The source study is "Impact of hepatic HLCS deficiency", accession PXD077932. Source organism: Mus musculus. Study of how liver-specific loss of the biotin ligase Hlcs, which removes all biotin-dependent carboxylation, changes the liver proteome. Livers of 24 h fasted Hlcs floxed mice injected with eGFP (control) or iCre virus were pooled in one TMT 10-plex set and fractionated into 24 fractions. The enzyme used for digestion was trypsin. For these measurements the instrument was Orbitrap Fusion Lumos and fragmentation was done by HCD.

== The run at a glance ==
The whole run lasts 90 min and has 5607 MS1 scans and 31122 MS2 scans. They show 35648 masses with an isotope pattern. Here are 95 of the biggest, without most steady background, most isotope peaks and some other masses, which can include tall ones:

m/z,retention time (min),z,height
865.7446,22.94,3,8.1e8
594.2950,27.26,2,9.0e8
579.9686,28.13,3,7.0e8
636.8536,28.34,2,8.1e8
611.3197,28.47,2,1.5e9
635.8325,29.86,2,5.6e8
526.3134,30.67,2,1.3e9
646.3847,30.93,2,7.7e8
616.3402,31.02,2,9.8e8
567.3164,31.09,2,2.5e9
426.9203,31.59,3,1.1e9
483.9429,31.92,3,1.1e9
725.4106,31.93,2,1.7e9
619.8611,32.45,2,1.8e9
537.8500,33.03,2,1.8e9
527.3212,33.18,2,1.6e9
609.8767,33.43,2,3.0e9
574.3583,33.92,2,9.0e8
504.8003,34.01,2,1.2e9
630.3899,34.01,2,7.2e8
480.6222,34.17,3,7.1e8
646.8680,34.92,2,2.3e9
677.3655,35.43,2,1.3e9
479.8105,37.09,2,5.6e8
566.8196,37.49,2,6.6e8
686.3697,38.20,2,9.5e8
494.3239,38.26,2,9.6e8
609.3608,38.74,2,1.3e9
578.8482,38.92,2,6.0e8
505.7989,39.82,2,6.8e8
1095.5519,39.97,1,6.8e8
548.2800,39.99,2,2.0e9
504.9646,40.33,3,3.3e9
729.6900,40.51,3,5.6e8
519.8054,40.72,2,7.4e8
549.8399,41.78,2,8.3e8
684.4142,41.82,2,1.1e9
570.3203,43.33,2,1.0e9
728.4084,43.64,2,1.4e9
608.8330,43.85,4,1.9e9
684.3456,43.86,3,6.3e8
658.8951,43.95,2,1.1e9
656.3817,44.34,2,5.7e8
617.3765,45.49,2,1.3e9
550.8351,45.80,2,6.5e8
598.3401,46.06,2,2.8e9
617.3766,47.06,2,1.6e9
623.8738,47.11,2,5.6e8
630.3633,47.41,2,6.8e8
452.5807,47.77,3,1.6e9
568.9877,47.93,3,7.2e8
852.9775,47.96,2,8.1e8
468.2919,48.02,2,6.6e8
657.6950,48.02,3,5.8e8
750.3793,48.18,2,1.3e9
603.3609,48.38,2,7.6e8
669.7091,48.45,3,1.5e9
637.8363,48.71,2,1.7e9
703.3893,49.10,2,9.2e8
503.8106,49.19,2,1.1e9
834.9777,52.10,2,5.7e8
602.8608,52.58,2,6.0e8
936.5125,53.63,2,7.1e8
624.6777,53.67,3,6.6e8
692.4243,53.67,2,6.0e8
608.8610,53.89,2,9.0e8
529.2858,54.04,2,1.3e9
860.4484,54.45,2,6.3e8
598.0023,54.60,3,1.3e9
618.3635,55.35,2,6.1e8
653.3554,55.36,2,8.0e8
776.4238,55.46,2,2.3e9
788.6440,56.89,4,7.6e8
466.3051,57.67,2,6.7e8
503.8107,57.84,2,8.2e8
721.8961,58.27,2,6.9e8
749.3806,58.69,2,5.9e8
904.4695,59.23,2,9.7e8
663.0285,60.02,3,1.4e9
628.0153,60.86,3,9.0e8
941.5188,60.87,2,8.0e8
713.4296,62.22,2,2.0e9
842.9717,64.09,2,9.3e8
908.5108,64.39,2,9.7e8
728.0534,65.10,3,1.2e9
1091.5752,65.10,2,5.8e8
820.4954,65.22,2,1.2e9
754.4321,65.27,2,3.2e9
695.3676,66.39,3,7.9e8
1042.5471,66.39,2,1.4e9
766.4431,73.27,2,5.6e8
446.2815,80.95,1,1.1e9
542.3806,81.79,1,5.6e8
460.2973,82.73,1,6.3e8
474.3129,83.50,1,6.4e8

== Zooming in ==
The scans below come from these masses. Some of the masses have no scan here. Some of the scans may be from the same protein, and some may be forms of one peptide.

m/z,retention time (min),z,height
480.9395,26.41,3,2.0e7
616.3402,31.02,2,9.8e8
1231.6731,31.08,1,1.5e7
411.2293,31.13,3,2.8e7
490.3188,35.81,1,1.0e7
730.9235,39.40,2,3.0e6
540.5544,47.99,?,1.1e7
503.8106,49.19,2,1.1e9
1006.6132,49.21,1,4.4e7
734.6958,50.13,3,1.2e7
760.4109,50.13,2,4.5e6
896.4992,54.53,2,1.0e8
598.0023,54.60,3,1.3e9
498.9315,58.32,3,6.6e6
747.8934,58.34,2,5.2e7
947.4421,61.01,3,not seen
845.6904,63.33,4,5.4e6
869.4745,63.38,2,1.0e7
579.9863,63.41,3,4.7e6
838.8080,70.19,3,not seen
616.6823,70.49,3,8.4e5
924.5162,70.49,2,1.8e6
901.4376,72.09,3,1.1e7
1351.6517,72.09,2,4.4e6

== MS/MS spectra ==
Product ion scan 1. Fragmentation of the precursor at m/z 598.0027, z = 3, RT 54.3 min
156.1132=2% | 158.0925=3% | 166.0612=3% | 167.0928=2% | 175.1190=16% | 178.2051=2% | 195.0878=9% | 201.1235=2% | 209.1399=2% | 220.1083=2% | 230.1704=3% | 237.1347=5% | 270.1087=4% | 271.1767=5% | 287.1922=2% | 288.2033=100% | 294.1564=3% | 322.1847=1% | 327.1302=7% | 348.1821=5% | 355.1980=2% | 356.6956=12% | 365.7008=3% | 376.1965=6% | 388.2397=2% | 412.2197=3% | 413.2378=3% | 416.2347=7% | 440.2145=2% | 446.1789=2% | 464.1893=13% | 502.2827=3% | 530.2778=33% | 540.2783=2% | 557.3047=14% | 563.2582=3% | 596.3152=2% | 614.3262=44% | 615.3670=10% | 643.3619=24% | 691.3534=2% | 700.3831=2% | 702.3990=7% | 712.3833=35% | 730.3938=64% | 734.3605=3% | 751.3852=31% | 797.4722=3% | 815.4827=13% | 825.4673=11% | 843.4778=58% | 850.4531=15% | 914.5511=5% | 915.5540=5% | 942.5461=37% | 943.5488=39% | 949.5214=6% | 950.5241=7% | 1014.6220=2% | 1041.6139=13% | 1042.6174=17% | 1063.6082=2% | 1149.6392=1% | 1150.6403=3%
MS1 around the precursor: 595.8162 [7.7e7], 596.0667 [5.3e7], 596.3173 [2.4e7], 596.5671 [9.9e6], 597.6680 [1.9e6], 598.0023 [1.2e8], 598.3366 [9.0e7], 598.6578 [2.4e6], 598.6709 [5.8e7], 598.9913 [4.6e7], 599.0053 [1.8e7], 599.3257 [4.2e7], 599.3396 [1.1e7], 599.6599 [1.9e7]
Top candidate: [TMT6plex]-GENLSLVVHGPGDIR
Confidence: confident, 99%
Source protein: Sorbitol dehydrogenase (Sord, Q64442)
Matched peaks:
158.0925 → y1-NH3+
167.0928 → int HG-CO
175.1190 → y1+
195.0878 → int HG
201.1235 → int LS
209.1399 → int VH-CO
230.1704 → cleaved tag
237.1347 → int VH
270.1087 → int PGD
271.1767 → y2-NH3+
287.1922 → b1+
288.2033 → y2+
294.1564 → int VHG
327.1302 → int GPGD
376.1965 → y7++
388.2397 → a2+
416.2347 → b2+
502.2827 → a3+
530.2778 → b3+
540.2783 → y5-NH3+
557.3047 → y5+
596.3152 → y6-H2O+
614.3262 → y6+
615.3670 → a4+
643.3619 → b4+
702.3990 → a5+
712.3833 → b5-H2O+
730.3938 → b5+
734.3605 → y7-NH3+
751.3852 → y7+
815.4827 → a6+
825.4673 → b6-H2O+
843.4778 → b6+
850.4531 → y8+
914.5511 → a7+
915.5540 → a7+ iso1
942.5461 → b7+
943.5488 → b7+ iso1
949.5214 → y9+
950.5241 → y9+ iso1
1041.6139 → b8+
1042.6174 → b8+ iso1
1149.6392 → y11+

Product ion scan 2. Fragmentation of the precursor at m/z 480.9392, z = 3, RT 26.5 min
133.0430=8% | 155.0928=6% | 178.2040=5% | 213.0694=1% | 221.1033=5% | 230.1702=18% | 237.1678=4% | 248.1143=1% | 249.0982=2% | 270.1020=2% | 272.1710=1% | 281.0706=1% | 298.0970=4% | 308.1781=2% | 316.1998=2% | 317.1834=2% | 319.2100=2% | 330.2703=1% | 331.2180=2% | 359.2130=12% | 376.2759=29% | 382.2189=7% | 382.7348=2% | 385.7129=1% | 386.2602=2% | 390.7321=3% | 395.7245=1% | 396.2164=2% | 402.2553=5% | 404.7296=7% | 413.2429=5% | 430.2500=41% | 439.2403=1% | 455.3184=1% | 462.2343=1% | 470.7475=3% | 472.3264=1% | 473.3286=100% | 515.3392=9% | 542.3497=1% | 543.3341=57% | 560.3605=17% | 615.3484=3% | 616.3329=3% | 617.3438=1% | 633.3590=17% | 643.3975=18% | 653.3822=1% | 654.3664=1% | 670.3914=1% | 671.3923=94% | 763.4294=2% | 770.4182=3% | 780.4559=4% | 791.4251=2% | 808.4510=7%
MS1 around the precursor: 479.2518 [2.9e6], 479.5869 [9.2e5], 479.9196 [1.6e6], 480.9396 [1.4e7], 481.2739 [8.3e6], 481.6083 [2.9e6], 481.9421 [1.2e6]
Top candidate: [TMT6plex]-EALQHC[Carbamidomethyl]PK[TMT6plex]
Confidence: confident, 99%
Source protein: Alanine--glyoxylate aminotransferase (Agxt, O35423)
Matched peaks:
133.0430 → immonium C(cam)
230.1702 → cleaved tag
237.1678 → y2++
270.1020 → int HC[Carbamidomethyl]-CO
298.0970 → int HC[Carbamidomethyl]
317.1834 → y3++
331.2180 → a1+
359.2130 → b1+
376.2759 → y1+
385.7129 → y4++
395.7245 → b5-H2O++
396.2164 → b5-NH3++
402.2553 → a2+
404.7296 → b5++
430.2500 → b2+
455.3184 → y2-H2O+
473.3286 → y2+
515.3392 → a3+
543.3341 → b3+
615.3484 → y3-H2O+
616.3329 → y3-NH3+
633.3590 → y3+
643.3975 → a4+
653.3822 → b4-H2O+
654.3664 → b4-NH3+
671.3923 → b4+
770.4182 → y4+
780.4559 → a5+
791.4251 → b5-NH3+
808.4510 → b5+

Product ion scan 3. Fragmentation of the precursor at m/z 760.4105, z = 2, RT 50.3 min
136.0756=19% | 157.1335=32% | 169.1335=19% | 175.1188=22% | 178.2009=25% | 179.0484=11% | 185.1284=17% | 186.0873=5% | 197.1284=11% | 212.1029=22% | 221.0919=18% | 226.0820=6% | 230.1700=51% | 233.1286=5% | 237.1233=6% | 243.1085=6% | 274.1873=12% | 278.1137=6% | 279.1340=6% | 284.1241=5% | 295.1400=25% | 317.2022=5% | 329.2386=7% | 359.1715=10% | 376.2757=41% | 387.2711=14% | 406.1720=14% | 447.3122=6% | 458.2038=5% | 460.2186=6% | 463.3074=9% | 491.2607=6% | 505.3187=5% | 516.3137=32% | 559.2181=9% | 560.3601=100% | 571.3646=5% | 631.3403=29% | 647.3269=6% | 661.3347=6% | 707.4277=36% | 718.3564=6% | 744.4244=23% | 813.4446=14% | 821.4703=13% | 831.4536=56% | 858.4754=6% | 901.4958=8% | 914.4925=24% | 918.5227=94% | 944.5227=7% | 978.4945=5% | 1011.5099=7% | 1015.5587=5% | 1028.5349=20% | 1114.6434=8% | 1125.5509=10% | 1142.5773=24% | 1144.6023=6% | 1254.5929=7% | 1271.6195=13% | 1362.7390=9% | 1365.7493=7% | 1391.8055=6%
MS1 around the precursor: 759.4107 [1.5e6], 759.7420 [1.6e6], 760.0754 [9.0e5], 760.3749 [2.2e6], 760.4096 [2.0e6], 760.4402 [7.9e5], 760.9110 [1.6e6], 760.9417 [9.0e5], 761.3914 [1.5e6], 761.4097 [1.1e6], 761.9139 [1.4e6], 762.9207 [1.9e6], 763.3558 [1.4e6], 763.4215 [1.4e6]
Top candidate: YGGQPVPNFPSK[TMT6plex]
Confidence: confident, 99%
Source protein: Filamin-A (Flna, Q8BTM8)
Matched peaks:
136.0756 → immonium Y
221.0919 → b2+
230.1700 → cleaved tag
243.1085 → int GGQ
278.1137 → b3+
359.1715 → int PNF
376.2757 → y1+
406.1720 → b4+
463.3074 → y2+
560.3601 → y3+
707.4277 → y4+
821.4703 → y5+
901.4958 → y6-NH3+
918.5227 → y6+
1114.6434 → y8+

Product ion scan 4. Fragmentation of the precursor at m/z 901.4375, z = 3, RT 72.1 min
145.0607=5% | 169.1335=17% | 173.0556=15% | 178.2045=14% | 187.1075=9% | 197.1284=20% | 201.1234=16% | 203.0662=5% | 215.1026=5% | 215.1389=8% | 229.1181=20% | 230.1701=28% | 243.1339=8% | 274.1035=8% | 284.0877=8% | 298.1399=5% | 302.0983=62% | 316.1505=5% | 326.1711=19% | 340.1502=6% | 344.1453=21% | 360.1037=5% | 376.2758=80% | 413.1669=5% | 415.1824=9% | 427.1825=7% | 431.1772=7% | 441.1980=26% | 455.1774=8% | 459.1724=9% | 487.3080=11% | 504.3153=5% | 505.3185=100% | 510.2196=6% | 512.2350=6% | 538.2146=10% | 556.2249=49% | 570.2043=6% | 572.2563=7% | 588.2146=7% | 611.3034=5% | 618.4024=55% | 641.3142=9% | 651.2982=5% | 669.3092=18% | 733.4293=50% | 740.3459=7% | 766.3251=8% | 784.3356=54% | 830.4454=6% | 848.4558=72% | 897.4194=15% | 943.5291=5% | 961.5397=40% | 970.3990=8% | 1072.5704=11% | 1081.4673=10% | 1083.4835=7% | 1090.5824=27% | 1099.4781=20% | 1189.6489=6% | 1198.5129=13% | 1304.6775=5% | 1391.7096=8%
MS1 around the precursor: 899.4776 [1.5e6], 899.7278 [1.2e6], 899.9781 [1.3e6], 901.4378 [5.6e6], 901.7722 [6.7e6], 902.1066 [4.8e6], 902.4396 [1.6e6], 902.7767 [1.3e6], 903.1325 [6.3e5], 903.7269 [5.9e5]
Top candidate: DGELPVEDDIDLSDVELDDLEK[TMT6plex]
Confidence: confident, 99%
Source protein: Protein disulfide-isomerase A6 (Pdia6, Q922R8)
Matched peaks:
145.0607 → a2+
169.1335 → int PV-CO
173.0556 → b2+
187.1075 → int DV-CO
197.1284 → int PV
201.1234 → int LS
203.0662 → int SD
215.1026 → int DV
215.1389 → int EL-CO
229.1181 → int VE
230.1701 → cleaved tag
243.1339 → int EL
274.1035 → a3+
284.0877 → b3-H2O+
298.1399 → int DLS-H2O
302.0983 → b3+
316.1505 → int DLS
326.1711 → int PVE
344.1453 → int VED
360.1037 → int EDD
376.2758 → y1+
415.1824 → b4+
431.1772 → int DLSD
441.1980 → int PVED
459.1724 → int VEDD
487.3080 → y2-H2O+
505.3185 → y2+
512.2350 → b5+
556.2249 → int PVEDD
611.3034 → b6+
618.4024 → y3+
669.3092 → int PVEDDI
733.4293 → y4+
740.3459 → b7+
830.4454 → y5-H2O+
848.4558 → y5+
943.5291 → y6-H2O+
961.5397 → y6+
970.3990 → b9+
1072.5704 → y7-H2O+
1083.4835 → b10+
1090.5824 → y7+
1189.6489 → y8+
1198.5129 → b11+
1304.6775 → y9+
1391.7096 → y10+

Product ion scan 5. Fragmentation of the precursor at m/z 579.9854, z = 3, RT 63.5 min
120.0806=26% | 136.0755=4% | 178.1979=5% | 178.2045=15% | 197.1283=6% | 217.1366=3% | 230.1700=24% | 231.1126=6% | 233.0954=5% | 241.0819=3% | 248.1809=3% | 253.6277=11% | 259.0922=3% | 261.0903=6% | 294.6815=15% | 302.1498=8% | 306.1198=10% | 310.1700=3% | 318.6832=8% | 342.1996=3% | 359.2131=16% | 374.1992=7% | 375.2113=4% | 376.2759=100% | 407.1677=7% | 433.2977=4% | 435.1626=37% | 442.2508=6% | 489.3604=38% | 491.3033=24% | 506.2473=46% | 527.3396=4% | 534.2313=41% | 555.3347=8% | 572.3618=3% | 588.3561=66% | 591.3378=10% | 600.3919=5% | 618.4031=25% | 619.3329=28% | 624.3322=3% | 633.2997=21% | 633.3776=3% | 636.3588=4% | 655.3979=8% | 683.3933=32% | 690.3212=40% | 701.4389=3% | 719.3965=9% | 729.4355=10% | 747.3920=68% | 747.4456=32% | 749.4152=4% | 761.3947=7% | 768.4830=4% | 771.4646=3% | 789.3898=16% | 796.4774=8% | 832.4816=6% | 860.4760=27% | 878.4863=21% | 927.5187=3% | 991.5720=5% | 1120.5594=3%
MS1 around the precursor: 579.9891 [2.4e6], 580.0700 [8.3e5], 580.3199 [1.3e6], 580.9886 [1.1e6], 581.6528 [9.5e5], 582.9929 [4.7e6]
Top candidate: [TMT6plex]-EM[Oxidation]LQIMEEIK[TMT6plex]
Confidence: fairly confident, 90%
Source protein: Alanine--glyoxylate aminotransferase (Agxt, O35423)
Matched peaks:
230.1700 → cleaved tag
233.0954 → int ME-CO
241.0819 → int EE-H2O
259.0922 → int EE
261.0903 → int ME
359.2131 → b1+
376.2759 → y1+
442.2508 → b2-CH4SO+
489.3604 → y2+
506.2473 → b2+
555.3347 → b3-CH4SO+
591.3378 → a3+
600.3919 → y3-H2O+
618.4031 → y3+
619.3329 → b3+
683.3933 → b4-CH4SO+
719.3965 → a4+
729.4355 → y4-H2O+
747.3920 → b4+
747.4456 → y4+
796.4774 → b5-CH4SO+
832.4816 → a5+
860.4760 → b5+
878.4863 → y5+
927.5187 → b6-CH4SO+
991.5720 → y6+
1120.5594 → b7+

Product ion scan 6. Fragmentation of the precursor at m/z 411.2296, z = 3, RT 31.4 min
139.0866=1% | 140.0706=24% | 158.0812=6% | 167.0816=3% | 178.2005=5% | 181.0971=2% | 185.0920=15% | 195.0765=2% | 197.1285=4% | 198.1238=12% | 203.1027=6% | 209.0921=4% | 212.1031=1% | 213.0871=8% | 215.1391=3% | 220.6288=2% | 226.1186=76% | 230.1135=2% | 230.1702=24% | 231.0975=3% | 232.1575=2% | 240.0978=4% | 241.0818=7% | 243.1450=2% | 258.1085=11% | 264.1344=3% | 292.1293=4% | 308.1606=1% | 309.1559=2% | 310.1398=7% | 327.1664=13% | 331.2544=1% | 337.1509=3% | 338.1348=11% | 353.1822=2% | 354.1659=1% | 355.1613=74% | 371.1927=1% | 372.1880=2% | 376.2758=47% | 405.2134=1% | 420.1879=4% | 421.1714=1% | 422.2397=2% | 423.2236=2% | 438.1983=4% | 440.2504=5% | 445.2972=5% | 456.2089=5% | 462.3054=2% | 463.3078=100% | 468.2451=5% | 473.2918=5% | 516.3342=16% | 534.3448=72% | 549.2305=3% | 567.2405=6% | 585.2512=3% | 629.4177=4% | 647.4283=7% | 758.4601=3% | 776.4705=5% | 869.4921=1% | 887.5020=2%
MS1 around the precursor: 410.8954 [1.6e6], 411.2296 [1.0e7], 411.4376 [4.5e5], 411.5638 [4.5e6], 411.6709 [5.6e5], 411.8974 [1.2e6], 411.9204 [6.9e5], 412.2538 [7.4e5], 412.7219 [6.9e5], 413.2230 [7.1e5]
Top candidate: ETPQEIASK[TMT6plex]
Confidence: confident, 99%
Source protein: Sorbitol dehydrogenase (Sord, Q64442)
Matched peaks:
198.1238 → int PQ-CO
203.1027 → a2+
213.0871 → b2-H2O+
226.1186 → int PQ
230.1135 → int QE-CO
230.1702 → cleaved tag
231.0975 → b2+
232.1575 → y2++
240.0978 → int QE-H2O
258.1085 → int QE
309.1559 → int TPQ-H2O
310.1398 → b3-H2O+
327.1664 → int TPQ
337.1509 → int PQE-H2O
353.1822 → int QEI-H2O
355.1613 → int PQE
371.1927 → int QEI
376.2758 → y1+
438.1983 → b4-H2O+
445.2972 → y2-H2O+
456.2089 → b4+
463.3078 → y2+
468.2451 → int PQEI
516.3342 → y3-H2O+
534.3448 → y3+
567.2405 → b5-H2O+
585.2512 → b5+
629.4177 → y4-H2O+
647.4283 → y4+
758.4601 → y5-H2O+
776.4705 → y5+
887.5020 → y6-NH3+

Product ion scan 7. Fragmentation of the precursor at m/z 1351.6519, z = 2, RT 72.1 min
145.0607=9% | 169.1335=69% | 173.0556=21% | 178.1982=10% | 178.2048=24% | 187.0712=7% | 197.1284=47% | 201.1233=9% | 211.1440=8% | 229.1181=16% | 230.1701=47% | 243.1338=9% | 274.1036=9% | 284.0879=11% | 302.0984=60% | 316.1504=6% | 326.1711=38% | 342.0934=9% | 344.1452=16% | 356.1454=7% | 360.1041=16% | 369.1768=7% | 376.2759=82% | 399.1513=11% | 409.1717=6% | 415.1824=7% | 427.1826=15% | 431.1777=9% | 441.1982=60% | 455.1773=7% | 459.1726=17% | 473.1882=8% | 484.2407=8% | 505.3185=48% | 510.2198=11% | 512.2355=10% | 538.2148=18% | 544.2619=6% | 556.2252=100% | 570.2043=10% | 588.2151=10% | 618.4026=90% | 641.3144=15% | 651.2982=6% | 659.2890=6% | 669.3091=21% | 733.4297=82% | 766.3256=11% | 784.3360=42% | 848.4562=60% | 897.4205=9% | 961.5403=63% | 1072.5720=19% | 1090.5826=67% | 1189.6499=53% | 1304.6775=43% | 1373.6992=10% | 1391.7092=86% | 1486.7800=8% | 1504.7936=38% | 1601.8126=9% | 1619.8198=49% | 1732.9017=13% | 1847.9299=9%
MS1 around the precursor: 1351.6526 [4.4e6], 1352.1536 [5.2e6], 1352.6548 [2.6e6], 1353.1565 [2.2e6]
The same neutral mass as scan 4, in a different charge state and at about the same time. Shared peaks include scan 4's y3+, y4+, y5+, y6+, y7+, y8+, y9+ and y10+.
Top candidate: DGELPVEDDIDLSDVELDDLEK[TMT6plex]
Confidence: confident, 99%
Source protein: Protein disulfide-isomerase A6 (Pdia6, Q922R8)
Matched peaks:
145.0607 → a2+
169.1335 → int PV-CO
173.0556 → b2+
187.0712 → int GE
197.1284 → int PV
201.1233 → int LS
211.1440 → int LP
229.1181 → int VE
230.1701 → cleaved tag
243.1338 → int EL
274.1036 → a3+
284.0879 → b3-H2O+
302.0984 → b3+
316.1504 → int DLS
326.1711 → int PVE
342.0934 → int EDD-H2O
344.1452 → int VED
360.1041 → int EDD
376.2759 → y1+
415.1824 → b4+
431.1777 → int DLSD
441.1982 → int PVED
459.1726 → int VEDD
473.1882 → int EDDI
484.2407 → a5+
505.3185 → y2+
512.2355 → b5+
556.2252 → int PVEDD
618.4026 → y3+
669.3091 → int PVEDDI
733.4297 → y4+
848.4562 → y5+
961.5403 → y6+
1072.5720 → y7-H2O+
1090.5826 → y7+
1189.6499 → y8+
1304.6775 → y9+
1373.6992 → y10-H2O+
1391.7092 → y10+
1486.7800 → y11-H2O+
1504.7936 → y11+
1601.8126 → y12-H2O+
1619.8198 → y12+
1732.9017 → y13+
1847.9299 → y14+

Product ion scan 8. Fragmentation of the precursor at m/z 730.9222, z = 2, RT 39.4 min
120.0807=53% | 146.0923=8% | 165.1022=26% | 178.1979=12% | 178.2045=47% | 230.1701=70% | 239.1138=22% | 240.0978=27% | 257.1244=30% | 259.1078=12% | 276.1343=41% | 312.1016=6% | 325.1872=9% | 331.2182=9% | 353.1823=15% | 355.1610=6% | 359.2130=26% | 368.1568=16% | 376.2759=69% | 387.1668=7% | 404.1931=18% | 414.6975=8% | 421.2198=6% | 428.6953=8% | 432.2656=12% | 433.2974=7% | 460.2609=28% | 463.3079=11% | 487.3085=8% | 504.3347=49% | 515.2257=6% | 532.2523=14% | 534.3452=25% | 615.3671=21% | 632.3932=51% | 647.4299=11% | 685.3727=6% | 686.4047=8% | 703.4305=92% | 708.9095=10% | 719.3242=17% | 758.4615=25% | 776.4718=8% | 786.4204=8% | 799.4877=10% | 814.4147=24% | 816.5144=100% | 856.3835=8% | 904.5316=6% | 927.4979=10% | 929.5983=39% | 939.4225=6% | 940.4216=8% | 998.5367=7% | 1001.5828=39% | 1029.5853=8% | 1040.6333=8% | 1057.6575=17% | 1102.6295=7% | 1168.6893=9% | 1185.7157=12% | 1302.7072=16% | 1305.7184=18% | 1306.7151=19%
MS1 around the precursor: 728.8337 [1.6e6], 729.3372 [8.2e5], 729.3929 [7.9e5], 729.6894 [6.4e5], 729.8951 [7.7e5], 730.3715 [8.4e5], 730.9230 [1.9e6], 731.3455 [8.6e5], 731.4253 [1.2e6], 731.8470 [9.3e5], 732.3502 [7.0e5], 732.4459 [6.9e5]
Compared with scan 6, the neutral mass is about 229.16 Da heavier. Shared peaks include scan 6's y1+, y2+, y3+, y4+ and y5+. Shifted by that mass: scan 6's b2+ to 460.2609, b4+ to 685.3727, b5+ to 814.4147.
Top candidate: [TMT6plex]-ETPQEIASK[TMT6plex]
Confidence: confident, 99%
Source protein: Sorbitol dehydrogenase (Sord, Q64442)
Matched peaks:
230.1701 → cleaved tag
331.2182 → a1+
355.1610 → int PQE
359.2130 → b1+
376.2759 → y1+
432.2656 → a2+
460.2609 → b2+
463.3079 → y2+
534.3452 → y3+
647.4299 → y4+
685.3727 → b4+
758.4615 → y5-H2O+
776.4718 → y5+
786.4204 → a5+
814.4147 → b5+
904.5316 → y6+
927.4979 → b6+
998.5367 → b7+
1001.5828 → y7+
1102.6295 → y8+

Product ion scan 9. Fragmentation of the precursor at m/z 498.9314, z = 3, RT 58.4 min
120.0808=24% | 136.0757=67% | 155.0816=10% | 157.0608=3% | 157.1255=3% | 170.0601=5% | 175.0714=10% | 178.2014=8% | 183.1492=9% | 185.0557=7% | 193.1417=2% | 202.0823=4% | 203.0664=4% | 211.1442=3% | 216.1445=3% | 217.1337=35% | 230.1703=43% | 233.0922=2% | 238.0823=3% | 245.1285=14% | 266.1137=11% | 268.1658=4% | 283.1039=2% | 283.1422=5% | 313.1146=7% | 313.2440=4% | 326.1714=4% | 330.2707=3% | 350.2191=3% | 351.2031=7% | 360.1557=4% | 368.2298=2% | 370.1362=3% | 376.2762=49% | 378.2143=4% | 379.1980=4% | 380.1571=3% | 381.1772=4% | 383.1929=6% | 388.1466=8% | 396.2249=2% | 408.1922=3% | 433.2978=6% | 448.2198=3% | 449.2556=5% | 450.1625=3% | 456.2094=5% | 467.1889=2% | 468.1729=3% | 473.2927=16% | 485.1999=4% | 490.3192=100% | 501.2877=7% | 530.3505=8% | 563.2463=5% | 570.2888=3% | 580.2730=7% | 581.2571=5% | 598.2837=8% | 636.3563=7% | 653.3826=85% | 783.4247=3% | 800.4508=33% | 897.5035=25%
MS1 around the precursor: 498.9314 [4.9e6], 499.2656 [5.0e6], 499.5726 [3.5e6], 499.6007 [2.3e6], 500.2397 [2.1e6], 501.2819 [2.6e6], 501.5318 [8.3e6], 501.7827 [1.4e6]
Top candidate: DSQGPLPFYNK[TMT6plex]
Confidence: confident, 99%
Source protein: Mitochondrial dicarboxylate carrier (Slc25a10, Q9QZD8)
Matched peaks:
120.0808 → immonium F
136.0757 → immonium Y
155.0816 → int GP
175.0714 → a2+
183.1492 → int PL-CO
185.0557 → b2-H2O+
203.0664 → b2+
211.1442 → int PL
217.1337 → int PF-CO
230.1703 → cleaved tag
245.1285 → int PF
268.1658 → int GPL
283.1422 → int QGP
313.1146 → b3-H2O+
370.1362 → b4-H2O+
376.2762 → y1+
388.1466 → b4+
396.2249 → int QGPL
408.1922 → int PFY
449.2556 → y5++
467.1889 → b5-H2O+
468.1729 → b5-NH3+
473.2927 → y2-NH3+
485.1999 → b5+
490.3192 → y2+
570.2888 → a6+
580.2730 → b6-H2O+
581.2571 → b6-NH3+
598.2837 → b6+
636.3563 → y3-NH3+
653.3826 → y3+
783.4247 → y4-NH3+
800.4508 → y4+
897.5035 → y5+

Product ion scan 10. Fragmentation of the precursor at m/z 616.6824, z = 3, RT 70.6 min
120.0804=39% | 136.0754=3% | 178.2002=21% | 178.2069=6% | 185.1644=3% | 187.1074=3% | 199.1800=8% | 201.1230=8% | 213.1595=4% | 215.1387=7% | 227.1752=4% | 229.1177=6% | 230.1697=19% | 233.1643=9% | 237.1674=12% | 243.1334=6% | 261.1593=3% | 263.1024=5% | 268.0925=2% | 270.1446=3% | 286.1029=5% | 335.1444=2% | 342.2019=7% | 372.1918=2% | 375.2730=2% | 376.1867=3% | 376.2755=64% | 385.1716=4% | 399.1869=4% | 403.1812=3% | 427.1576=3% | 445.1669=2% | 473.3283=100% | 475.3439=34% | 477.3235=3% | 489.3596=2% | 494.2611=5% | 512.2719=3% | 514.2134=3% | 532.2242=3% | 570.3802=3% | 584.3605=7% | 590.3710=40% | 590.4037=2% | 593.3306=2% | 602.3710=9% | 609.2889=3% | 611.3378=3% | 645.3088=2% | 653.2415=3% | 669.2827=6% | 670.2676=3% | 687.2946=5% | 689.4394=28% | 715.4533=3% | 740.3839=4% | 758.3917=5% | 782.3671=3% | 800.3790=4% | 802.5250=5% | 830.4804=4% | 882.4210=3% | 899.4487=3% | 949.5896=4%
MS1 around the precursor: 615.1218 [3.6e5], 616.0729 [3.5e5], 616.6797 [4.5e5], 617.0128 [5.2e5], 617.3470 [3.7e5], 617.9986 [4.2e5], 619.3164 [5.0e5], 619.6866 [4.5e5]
Top candidate: LLDSTVELFDIEPK[TMT6plex]
Confidence: fairly confident, 90%
Source protein: FERM, ARHGEF and pleckstrin domain-containing protein 2 (Farp2, Q91VS8)
Matched peaks:
120.0804 → immonium F
199.1800 → a2+
201.1230 → int TV
215.1387 → int EL-CO
227.1752 → b2+
229.1177 → int LD
230.1697 → cleaved tag
233.1643 → int LF-CO
237.1674 → y2++
243.1334 → int EL
261.1593 → int LF
263.1024 → int FD
342.2019 → b3+
376.1867 → int LFD
376.2755 → y1+
403.1812 → int DSTV
473.3283 → y2+
512.2719 → b5-H2O+
584.3605 → y3-H2O+
602.3710 → y3+
611.3378 → b6-H2O+
715.4533 → y4+
740.3839 → b7-H2O+
758.3917 → b7+
830.4804 → y5+

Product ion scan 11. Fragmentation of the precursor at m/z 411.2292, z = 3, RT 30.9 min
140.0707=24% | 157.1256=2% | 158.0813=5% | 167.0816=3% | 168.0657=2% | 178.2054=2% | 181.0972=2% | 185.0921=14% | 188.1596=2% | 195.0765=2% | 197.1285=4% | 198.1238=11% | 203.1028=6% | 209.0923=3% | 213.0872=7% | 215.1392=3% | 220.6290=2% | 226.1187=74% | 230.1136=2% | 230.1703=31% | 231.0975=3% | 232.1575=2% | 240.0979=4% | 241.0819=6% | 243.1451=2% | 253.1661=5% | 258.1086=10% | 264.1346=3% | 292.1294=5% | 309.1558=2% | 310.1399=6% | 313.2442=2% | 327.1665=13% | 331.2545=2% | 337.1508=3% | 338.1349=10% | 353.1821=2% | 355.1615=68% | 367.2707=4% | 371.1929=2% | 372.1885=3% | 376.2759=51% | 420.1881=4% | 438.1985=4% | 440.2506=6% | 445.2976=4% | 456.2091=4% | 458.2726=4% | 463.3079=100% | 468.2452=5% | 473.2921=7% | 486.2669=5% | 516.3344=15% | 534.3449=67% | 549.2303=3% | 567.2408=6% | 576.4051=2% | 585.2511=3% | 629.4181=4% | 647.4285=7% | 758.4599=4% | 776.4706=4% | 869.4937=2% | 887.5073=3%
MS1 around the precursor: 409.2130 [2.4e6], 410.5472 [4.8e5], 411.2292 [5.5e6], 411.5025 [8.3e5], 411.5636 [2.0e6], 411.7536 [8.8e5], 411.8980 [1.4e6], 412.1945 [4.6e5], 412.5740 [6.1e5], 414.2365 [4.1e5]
Same precursor as scan 6. Recurring here: scan 6's b4+, b5+, y1+, y2+, y2++, y3+, y4+ and y5+.
Top candidate: ETPQEIASK[TMT6plex]
Confidence: confident, 99%
Source protein: Sorbitol dehydrogenase (Sord, Q64442)
Matched peaks:
198.1238 → int PQ-CO
203.1028 → a2+
213.0872 → b2-H2O+
226.1187 → int PQ
230.1136 → int QE-CO
230.1703 → cleaved tag
231.0975 → b2+
232.1575 → y2++
240.0979 → int QE-H2O
258.1086 → int QE
309.1558 → int TPQ-H2O
310.1399 → b3-H2O+
327.1665 → int TPQ
337.1508 → int PQE-H2O
353.1821 → int QEI-H2O
355.1615 → int PQE
371.1929 → int QEI
376.2759 → y1+
438.1985 → b4-H2O+
445.2976 → y2-H2O+
456.2091 → b4+
463.3079 → y2+
468.2452 → int PQEI
516.3344 → y3-H2O+
534.3449 → y3+
567.2408 → b5-H2O+
585.2511 → b5+
629.4181 → y4-H2O+
647.4285 → y4+
758.4599 → y5-H2O+
776.4706 → y5+
887.5073 → y6-NH3+

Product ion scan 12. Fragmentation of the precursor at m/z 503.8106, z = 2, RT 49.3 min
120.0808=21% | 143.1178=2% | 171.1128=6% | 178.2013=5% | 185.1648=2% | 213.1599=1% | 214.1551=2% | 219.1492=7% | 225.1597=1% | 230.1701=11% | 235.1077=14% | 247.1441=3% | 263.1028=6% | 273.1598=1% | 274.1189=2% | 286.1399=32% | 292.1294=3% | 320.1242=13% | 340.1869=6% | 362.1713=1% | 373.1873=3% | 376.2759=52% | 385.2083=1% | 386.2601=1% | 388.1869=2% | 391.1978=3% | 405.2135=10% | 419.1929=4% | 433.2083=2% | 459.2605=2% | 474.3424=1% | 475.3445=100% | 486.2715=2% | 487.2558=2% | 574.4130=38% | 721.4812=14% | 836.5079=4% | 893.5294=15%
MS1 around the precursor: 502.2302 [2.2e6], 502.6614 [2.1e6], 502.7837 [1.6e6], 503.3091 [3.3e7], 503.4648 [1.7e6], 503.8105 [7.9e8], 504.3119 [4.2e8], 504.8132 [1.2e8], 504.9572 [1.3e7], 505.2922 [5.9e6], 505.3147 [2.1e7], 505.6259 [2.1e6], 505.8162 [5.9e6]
Top candidate: IGDFVVK[TMT6plex]
Confidence: confident, 99%
Source protein: Sorbitol dehydrogenase (Sord, Q64442)
Matched peaks:
120.0808 → immonium F
143.1178 → a2+
171.1128 → b2+
219.1492 → int FV-CO
230.1701 → cleaved tag
235.1077 → int DF-CO
247.1441 → int FV
263.1028 → int DF
286.1399 → b3+
320.1242 → int GDF
362.1713 → int DFV
376.2759 → y1+
405.2135 → a4+
419.1929 → int GDFV
433.2083 → b4+
475.3445 → y2+
574.4130 → y3+
721.4812 → y4+
836.5079 → y5+
893.5294 → y6+

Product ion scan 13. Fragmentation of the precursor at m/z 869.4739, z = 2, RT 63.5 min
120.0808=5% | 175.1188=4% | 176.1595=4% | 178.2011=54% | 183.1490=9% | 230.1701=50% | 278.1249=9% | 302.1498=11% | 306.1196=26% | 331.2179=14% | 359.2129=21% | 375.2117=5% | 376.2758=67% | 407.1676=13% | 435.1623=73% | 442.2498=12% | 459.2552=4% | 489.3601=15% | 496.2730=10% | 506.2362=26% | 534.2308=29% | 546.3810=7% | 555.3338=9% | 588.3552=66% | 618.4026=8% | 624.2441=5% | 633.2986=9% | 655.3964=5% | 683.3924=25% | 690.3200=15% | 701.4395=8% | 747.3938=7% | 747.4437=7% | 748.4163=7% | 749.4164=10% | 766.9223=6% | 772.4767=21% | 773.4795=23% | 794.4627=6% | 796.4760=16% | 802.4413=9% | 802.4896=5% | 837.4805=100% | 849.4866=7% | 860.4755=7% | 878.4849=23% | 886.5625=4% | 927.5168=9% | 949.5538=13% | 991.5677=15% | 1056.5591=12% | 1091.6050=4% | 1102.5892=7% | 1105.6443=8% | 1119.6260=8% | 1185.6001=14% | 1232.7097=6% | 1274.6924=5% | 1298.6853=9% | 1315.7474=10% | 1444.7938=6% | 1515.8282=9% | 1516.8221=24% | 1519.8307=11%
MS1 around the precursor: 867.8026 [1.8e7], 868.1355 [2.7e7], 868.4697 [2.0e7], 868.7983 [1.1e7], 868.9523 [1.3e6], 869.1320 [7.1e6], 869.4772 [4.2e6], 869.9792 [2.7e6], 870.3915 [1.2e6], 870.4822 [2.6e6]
The same neutral mass as scan 5, at another charge and at about the same time. Recurring here: scan 5's b4+, b5+, y1+, y2+, y3+, y4+, y5+ and y6+.
Top candidate: [TMT6plex]-EM[Oxidation]LQIMEEIK[TMT6plex]
Confidence: fairly confident, 90%
Source protein: Alanine--glyoxylate aminotransferase (Agxt, O35423)
Matched peaks:
230.1701 → cleaved tag
331.2179 → a1+
359.2129 → b1+
376.2758 → y1+
442.2498 → b2-CH4SO+
489.3601 → y2+
555.3338 → b3-CH4SO+
618.4026 → y3+
683.3924 → b4-CH4SO+
747.3938 → b4+
747.4437 → y4+
796.4760 → b5-CH4SO+
837.4805 → precursor-CH4SO++
860.4755 → b5+
878.4849 → y5+
927.5168 → b6-CH4SO+
991.5677 → y6+
1056.5591 → b7-CH4SO+
1119.6260 → y7+
1185.6001 → b8-CH4SO+
1232.7097 → y8+
1298.6853 → b9-CH4SO+
1315.7474 → y9-CH4SO+

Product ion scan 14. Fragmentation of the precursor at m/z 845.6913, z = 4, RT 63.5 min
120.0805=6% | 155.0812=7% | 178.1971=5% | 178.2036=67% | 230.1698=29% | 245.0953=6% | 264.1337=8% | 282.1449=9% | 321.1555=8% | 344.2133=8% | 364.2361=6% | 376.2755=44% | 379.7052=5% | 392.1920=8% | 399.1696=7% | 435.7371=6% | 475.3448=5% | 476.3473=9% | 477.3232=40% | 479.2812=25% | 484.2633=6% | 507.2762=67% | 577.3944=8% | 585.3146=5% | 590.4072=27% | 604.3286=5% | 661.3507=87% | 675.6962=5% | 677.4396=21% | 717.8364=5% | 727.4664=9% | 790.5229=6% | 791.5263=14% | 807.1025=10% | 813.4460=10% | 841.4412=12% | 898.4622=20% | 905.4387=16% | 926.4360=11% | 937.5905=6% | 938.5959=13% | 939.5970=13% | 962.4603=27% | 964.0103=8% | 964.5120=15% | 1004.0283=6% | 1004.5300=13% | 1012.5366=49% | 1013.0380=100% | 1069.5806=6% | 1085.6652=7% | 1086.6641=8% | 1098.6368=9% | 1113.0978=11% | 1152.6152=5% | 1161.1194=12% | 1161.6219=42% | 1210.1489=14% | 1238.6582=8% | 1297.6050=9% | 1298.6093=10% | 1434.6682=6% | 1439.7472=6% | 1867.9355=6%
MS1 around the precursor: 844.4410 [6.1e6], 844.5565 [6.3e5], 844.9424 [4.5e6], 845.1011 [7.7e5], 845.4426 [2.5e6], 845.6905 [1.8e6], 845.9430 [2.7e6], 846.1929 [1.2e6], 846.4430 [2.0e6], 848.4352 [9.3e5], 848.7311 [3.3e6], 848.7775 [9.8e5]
Top candidate: [TMT6plex]-GGYPGPM[Oxidation]GPPSIPPSFRPEDELEHLTK[TMT6plex]
Confidence: confident, 99%
Source protein: Lipoma-preferred partner homolog (Lpp, Q8BFW7)
Matched peaks:
120.0805 → immonium F
155.0812 → int PG
230.1698 → cleaved tag
245.0953 → int PM[Oxidation]
264.1337 → int PPS-H2O
282.1449 → int PPS
344.2133 → b2+
364.2361 → y4++
376.2755 → y1+
399.1696 → int PGPM[Oxidation]
477.3232 → y2+
479.2812 → a3+
507.2762 → b3+
585.3146 → int PPSFR
590.4072 → y3+
604.3286 → b4+
661.3507 → b5+
727.4664 → y4+
841.4412 → precursor-NH3++++
898.4622 → b8-CH4SO+
905.4387 → b7+
962.4603 → b8+
964.0103 → y14++
964.5120 → y14++ iso1
1004.0283 → y15-NH3++
1004.5300 → y15-NH3++ iso1
1012.5366 → y15++
1013.0380 → y15++ iso1
1098.6368 → y7+
1152.6152 → y18-NH3++
1161.1194 → y18++
1439.7472 → y10+

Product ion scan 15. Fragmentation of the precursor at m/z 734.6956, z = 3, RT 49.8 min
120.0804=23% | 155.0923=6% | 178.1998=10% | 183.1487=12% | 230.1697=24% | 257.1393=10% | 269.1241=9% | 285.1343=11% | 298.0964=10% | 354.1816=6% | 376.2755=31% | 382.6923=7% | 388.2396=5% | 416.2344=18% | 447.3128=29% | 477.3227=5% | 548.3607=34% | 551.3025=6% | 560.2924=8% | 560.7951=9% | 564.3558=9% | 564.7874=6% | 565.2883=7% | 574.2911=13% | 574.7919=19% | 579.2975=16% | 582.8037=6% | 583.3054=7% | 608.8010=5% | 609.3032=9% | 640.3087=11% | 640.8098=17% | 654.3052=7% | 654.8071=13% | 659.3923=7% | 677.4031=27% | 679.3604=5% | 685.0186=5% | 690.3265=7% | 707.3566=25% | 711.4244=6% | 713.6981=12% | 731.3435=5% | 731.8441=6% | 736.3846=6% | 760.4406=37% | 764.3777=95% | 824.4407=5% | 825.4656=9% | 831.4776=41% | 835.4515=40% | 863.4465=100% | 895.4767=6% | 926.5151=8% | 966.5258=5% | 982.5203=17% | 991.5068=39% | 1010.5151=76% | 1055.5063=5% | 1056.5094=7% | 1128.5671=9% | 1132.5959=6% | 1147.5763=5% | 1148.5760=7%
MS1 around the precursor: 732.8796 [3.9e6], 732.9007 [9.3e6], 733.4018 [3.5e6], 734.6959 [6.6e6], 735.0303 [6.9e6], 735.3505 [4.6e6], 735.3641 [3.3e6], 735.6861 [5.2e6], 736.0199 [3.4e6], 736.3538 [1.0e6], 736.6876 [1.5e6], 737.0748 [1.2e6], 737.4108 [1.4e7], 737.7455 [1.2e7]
Top candidate: [TMT6plex]-GEYQGVFHC[Carbamidomethyl]AM[Oxidation]ETAK[TMT6plex]
Confidence: confident, 99%
Source protein: Mitochondrial dicarboxylate carrier (Slc25a10, Q9QZD8)
Matched peaks:
120.0804 → immonium F
230.1697 → cleaved tag
257.1393 → int FH-CO
285.1343 → int FH
298.0964 → int HC[Carbamidomethyl]
376.2755 → y1+
388.2396 → a2+
416.2344 → b2+
447.3128 → y2+
548.3607 → y3+
551.3025 → a3+
565.2883 → b8-H2O++
574.2911 → b8++
579.2975 → b3+
654.3052 → b9++
659.3923 → y4-H2O+
677.4031 → y4+
679.3604 → a4+
690.3265 → b4-NH3+
707.3566 → b4+
736.3846 → a5+
760.4406 → y5-CH4SO+
764.3777 → b5+
824.4407 → y5+
831.4776 → y6-CH4SO+
835.4515 → a6+
863.4465 → b6+
895.4767 → y6+
982.5203 → a7+
991.5068 → y7-CH4SO+
1010.5151 → b7+
1055.5063 → y7+
1128.5671 → y8-CH4SO+
1147.5763 → b8+
1148.5760 → b8+ iso1

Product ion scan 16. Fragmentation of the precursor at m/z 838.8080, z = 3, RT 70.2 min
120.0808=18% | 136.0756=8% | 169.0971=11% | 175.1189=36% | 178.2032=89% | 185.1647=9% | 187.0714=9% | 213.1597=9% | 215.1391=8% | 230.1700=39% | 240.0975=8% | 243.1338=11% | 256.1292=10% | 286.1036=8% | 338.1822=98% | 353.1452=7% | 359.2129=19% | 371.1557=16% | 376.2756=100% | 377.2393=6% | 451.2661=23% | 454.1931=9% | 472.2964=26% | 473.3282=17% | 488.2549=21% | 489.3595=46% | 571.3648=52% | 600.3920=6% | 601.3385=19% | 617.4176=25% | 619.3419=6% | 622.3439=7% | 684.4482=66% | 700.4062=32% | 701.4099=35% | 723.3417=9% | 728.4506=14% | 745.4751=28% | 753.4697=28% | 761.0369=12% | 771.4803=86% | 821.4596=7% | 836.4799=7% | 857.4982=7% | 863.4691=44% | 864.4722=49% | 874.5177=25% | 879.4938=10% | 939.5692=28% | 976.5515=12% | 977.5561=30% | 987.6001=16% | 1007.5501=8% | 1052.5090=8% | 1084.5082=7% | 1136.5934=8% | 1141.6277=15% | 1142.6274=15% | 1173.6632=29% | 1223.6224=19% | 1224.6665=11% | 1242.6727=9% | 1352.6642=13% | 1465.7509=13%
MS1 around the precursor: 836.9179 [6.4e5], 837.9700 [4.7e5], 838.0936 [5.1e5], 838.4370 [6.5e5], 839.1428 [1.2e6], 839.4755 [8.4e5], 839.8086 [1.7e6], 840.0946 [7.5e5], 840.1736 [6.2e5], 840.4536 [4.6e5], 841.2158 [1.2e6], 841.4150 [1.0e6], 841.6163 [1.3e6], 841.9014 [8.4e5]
Top candidate: [TMT6plex]-EIVISPASDTVGELEQQLK[TMT6plex]
Confidence: confident, 99%
Source protein: Protein Hook homolog 1 (Hook1, Q8BIL5)
Matched peaks:
169.0971 → int PA
185.1647 → int IV-CO
187.0714 → int GE
213.1597 → int IV
215.1391 → int EL-CO
230.1700 → cleaved tag
243.1338 → int EL
256.1292 → int SPA
359.2129 → b1+
371.1557 → int PASD
376.2756 → y1+
472.2964 → b2+
489.3595 → y2+
571.3648 → b3+
600.3920 → y3-NH3+
617.4176 → y3+
684.4482 → b4+
728.4506 → y4-NH3+
745.4751 → y4+
753.4697 → b5-H2O+
771.4803 → b5+
857.4982 → y5-NH3+
863.4691 → y14-H2O++
874.5177 → y5+
939.5692 → b7+
987.6001 → y6+
1141.6277 → b9+
1142.6274 → b9+ iso1
1173.6632 → y8+
1224.6665 → b10-H2O+
1242.6727 → b10+

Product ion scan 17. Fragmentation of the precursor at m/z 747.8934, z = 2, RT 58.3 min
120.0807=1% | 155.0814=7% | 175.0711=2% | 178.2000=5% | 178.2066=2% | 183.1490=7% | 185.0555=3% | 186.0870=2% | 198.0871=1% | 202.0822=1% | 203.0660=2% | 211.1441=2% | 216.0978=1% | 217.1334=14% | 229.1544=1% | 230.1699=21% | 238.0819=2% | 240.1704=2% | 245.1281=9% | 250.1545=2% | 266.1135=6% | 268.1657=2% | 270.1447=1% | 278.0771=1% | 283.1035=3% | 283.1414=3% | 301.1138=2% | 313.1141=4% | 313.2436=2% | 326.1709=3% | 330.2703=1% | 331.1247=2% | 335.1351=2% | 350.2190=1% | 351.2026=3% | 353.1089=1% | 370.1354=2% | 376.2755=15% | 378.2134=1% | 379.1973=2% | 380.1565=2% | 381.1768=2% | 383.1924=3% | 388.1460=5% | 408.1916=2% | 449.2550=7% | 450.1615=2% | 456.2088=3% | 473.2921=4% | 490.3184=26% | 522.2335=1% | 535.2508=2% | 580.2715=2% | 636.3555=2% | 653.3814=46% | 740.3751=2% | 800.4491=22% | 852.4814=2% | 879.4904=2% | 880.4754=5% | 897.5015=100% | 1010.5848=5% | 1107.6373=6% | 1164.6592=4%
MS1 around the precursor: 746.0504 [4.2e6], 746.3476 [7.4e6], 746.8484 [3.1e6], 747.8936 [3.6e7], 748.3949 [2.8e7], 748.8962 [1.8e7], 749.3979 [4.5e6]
The same neutral mass as scan 9, in a different charge state and at about the same time. Shared peaks include scan 9's b2+, b4+, y1+, y2+, y3+, y4+, y5+ and y5++.
Top candidate: DSQGPLPFYNK[TMT6plex]
Confidence: confident, 99%
Source protein: Mitochondrial dicarboxylate carrier (Slc25a10, Q9QZD8)
Matched peaks:
120.0807 → immonium F
155.0814 → int GP
175.0711 → a2+
183.1490 → int PL-CO
185.0555 → b2-H2O+
186.0870 → int QG
198.0871 → int SQ-H2O
203.0660 → b2+
211.1441 → int PL
216.0978 → int SQ
217.1334 → int PF-CO
230.1699 → cleaved tag
245.1281 → int PF
268.1657 → int GPL
283.1414 → int QGP
313.1141 → b3-H2O+
331.1247 → b3+
370.1354 → b4-H2O+
376.2755 → y1+
388.1460 → b4+
408.1916 → int PFY
449.2550 → y5++
473.2921 → y2-NH3+
490.3184 → y2+
522.2335 → int PFYN
580.2715 → b6-H2O+
636.3555 → y3-NH3+
653.3814 → y3+
800.4491 → y4+
880.4754 → y5-NH3+
897.5015 → y5+
1010.5848 → y6+
1107.6373 → y7+
1164.6592 → y8+

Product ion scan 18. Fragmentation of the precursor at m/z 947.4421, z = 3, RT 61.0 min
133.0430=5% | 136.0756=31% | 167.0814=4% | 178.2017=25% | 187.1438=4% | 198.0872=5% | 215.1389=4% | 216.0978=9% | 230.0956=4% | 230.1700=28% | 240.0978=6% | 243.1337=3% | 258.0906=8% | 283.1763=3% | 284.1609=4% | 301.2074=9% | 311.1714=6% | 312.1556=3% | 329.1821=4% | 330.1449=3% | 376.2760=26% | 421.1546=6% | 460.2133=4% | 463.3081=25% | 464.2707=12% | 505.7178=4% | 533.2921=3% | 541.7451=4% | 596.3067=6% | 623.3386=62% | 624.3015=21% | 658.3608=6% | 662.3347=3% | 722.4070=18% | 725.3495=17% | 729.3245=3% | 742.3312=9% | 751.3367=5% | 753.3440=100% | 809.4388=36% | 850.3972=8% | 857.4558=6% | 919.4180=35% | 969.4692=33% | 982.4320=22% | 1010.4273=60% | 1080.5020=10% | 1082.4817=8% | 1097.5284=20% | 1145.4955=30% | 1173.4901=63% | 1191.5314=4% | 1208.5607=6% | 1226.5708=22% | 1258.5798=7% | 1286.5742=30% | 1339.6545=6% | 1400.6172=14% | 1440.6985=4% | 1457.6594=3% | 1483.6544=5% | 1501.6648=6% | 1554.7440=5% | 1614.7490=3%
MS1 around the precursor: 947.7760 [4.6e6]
Top candidate: [TMT6plex]-AYC[Carbamidomethyl]EPC[Carbamidomethyl]YINTLEQC[Carbamidomethyl]SVC[Carbamidomethyl]SK[TMT6plex]
Confidence: confident, 99%
Source protein: Lipoma-preferred partner homolog (Lpp, Q8BFW7)
Matched peaks:
133.0430 → immonium C(cam)
136.0756 → immonium Y
187.1438 → int TL-CO
198.0872 → int NT-H2O
215.1389 → int TL
216.0978 → int NT
230.0956 → int PC[Carbamidomethyl]-CO
230.1700 → cleaved tag
243.1337 → int LE
258.0906 → int PC[Carbamidomethyl]
301.2074 → b1+
311.1714 → int INT-H2O
329.1821 → int INT
376.2760 → y1+
421.1546 → int PC[Carbamidomethyl]Y
463.3081 → y2+
464.2707 → b2+
596.3067 → a3+
623.3386 → y3+
624.3015 → b3+
722.4070 → y4+
725.3495 → a4+
753.3440 → b4+
809.4388 → y5+
850.3972 → b5+
969.4692 → y6+
982.4320 → a6+
1010.4273 → b6+
1080.5020 → y7-NH3+
1097.5284 → y7+
1145.4955 → a7+
1173.4901 → b7+
1208.5607 → y8-H2O+
1226.5708 → y8+
1258.5798 → a8+
1286.5742 → b8+
1339.6545 → y9+
1400.6172 → b9+
1440.6985 → y10+
1483.6544 → b10-H2O+
1501.6648 → b10+
1554.7440 → y11+
1614.7490 → b11+

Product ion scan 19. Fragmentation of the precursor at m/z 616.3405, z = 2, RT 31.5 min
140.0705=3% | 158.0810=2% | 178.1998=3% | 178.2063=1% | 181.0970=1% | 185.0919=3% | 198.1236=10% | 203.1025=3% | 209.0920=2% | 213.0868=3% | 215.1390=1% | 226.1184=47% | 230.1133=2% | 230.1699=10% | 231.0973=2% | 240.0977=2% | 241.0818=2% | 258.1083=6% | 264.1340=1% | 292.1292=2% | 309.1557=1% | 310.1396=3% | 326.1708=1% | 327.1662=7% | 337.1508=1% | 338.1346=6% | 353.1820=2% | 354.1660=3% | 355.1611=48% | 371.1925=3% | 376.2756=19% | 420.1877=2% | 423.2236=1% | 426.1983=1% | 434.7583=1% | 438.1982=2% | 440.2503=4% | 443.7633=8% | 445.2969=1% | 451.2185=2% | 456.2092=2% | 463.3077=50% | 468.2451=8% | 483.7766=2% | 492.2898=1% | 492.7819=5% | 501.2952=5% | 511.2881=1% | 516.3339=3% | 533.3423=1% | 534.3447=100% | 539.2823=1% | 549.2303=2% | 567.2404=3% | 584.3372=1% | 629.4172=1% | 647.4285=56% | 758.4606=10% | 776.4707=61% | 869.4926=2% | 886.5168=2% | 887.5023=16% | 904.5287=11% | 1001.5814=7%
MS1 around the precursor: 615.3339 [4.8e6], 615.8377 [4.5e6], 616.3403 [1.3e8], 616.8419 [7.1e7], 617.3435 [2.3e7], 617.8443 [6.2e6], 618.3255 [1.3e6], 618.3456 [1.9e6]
The same neutral mass as scan 6, in a different charge state and at about the same time. Recurring here: scan 6's b2+, b4+, y1+, y2+, y3+, y4+ and y5+.
Top candidate: ETPQEIASK[TMT6plex]
Confidence: confident, 99%
Source protein: Sorbitol dehydrogenase (Sord, Q64442)
Matched peaks:
198.1236 → int PQ-CO
203.1025 → a2+
213.0868 → b2-H2O+
226.1184 → int PQ
230.1133 → int QE-CO
230.1699 → cleaved tag
231.0973 → b2+
240.0977 → int QE-H2O
258.1083 → int QE
309.1557 → int TPQ-H2O
310.1396 → b3-H2O+
327.1662 → int TPQ
337.1508 → int PQE-H2O
353.1820 → int QEI-H2O
355.1611 → int PQE
371.1925 → int QEI
376.2756 → y1+
438.1982 → b4-H2O+
443.7633 → y6-H2O++
445.2969 → y2-H2O+
456.2092 → b4+
463.3077 → y2+
468.2451 → int PQEI
492.2898 → y7-H2O++
492.7819 → y7-NH3++
501.2952 → y7++
516.3339 → y3-H2O+
534.3447 → y3+
539.2823 → int PQEIA
567.2404 → b5-H2O+
629.4172 → y4-H2O+
647.4285 → y4+
758.4606 → y5-H2O+
776.4707 → y5+
886.5168 → y6-H2O+
887.5023 → y6-NH3+
904.5287 → y6+
1001.5814 → y7+

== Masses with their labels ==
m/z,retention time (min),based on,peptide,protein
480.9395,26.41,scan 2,[TMT6plex]-EALQHC[Carbamidomethyl]PK[TMT6plex],Agxt
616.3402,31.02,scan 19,ETPQEIASK[TMT6plex],Sord
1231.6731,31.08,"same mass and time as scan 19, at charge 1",ETPQEIASK[TMT6plex],Sord
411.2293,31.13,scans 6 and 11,ETPQEIASK[TMT6plex],Sord
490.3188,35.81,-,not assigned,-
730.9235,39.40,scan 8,[TMT6plex]-ETPQEIASK[TMT6plex],Sord
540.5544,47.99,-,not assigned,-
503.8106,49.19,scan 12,IGDFVVK[TMT6plex],Sord
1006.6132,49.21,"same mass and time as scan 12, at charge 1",IGDFVVK[TMT6plex],Sord
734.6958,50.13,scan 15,[TMT6plex]-GEYQGVFHC[Carbamidomethyl]AM[Oxidation]ETAK[TMT6plex],Slc25a10
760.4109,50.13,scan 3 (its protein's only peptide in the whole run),YGGQPVPNFPSK[TMT6plex],Flna (rests on one peptide)
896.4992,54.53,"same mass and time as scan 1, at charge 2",[TMT6plex]-GENLSLVVHGPGDIR,Sord
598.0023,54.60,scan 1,[TMT6plex]-GENLSLVVHGPGDIR,Sord
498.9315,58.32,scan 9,DSQGPLPFYNK[TMT6plex],Slc25a10
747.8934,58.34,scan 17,DSQGPLPFYNK[TMT6plex],Slc25a10
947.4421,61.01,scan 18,[TMT6plex]-AYC[Carbamidomethyl]EPC[Carbamidomethyl]YINTLEQC[Carbamidomethyl]SVC[Carbamidomethyl]SK[TMT6plex],Lpp
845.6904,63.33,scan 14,[TMT6plex]-GGYPGPM[Oxidation]GPPSIPPSFRPEDELEHLTK[TMT6plex],Lpp
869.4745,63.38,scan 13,[TMT6plex]-EM[Oxidation]LQIMEEIK[TMT6plex],Agxt
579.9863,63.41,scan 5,[TMT6plex]-EM[Oxidation]LQIMEEIK[TMT6plex],Agxt
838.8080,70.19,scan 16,[TMT6plex]-EIVISPASDTVGELEQQLK[TMT6plex],Hook1
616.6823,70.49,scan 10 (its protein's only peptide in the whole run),LLDSTVELFDIEPK[TMT6plex],Farp2 (rests on one peptide)
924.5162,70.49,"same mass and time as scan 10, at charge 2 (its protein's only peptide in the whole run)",LLDSTVELFDIEPK[TMT6plex],Farp2 (rests on one peptide)
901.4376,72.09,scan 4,DGELPVEDDIDLSDVELDDLEK[TMT6plex],Pdia6
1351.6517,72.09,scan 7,DGELPVEDDIDLSDVELDDLEK[TMT6plex],Pdia6

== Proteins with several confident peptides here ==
- Scans 1, 6, 8, 11, 12 and 19: 3 peptides of Sorbitol dehydrogenase (Sord, Q64442). These scans cover residues 7-21, 57-63 and 227-235 of its 357 residues.
- Scans 2, 5 and 13: 2 peptides of Alanine--glyoxylate aminotransferase (Agxt, O35423). These scans cover residues 74-83 and 404-411 of its 414 residues.
- Scans 9, 15 and 17: 2 peptides of Mitochondrial dicarboxylate carrier (Slc25a10, Q9QZD8). These scans cover residues 91-101 and 231-245 of its 287 residues.
- Scans 14 and 18: 2 peptides of Lipoma-preferred partner homolog (Lpp, Q8BFW7). These scans cover residues 373-399 and 464-482 of its 613 residues.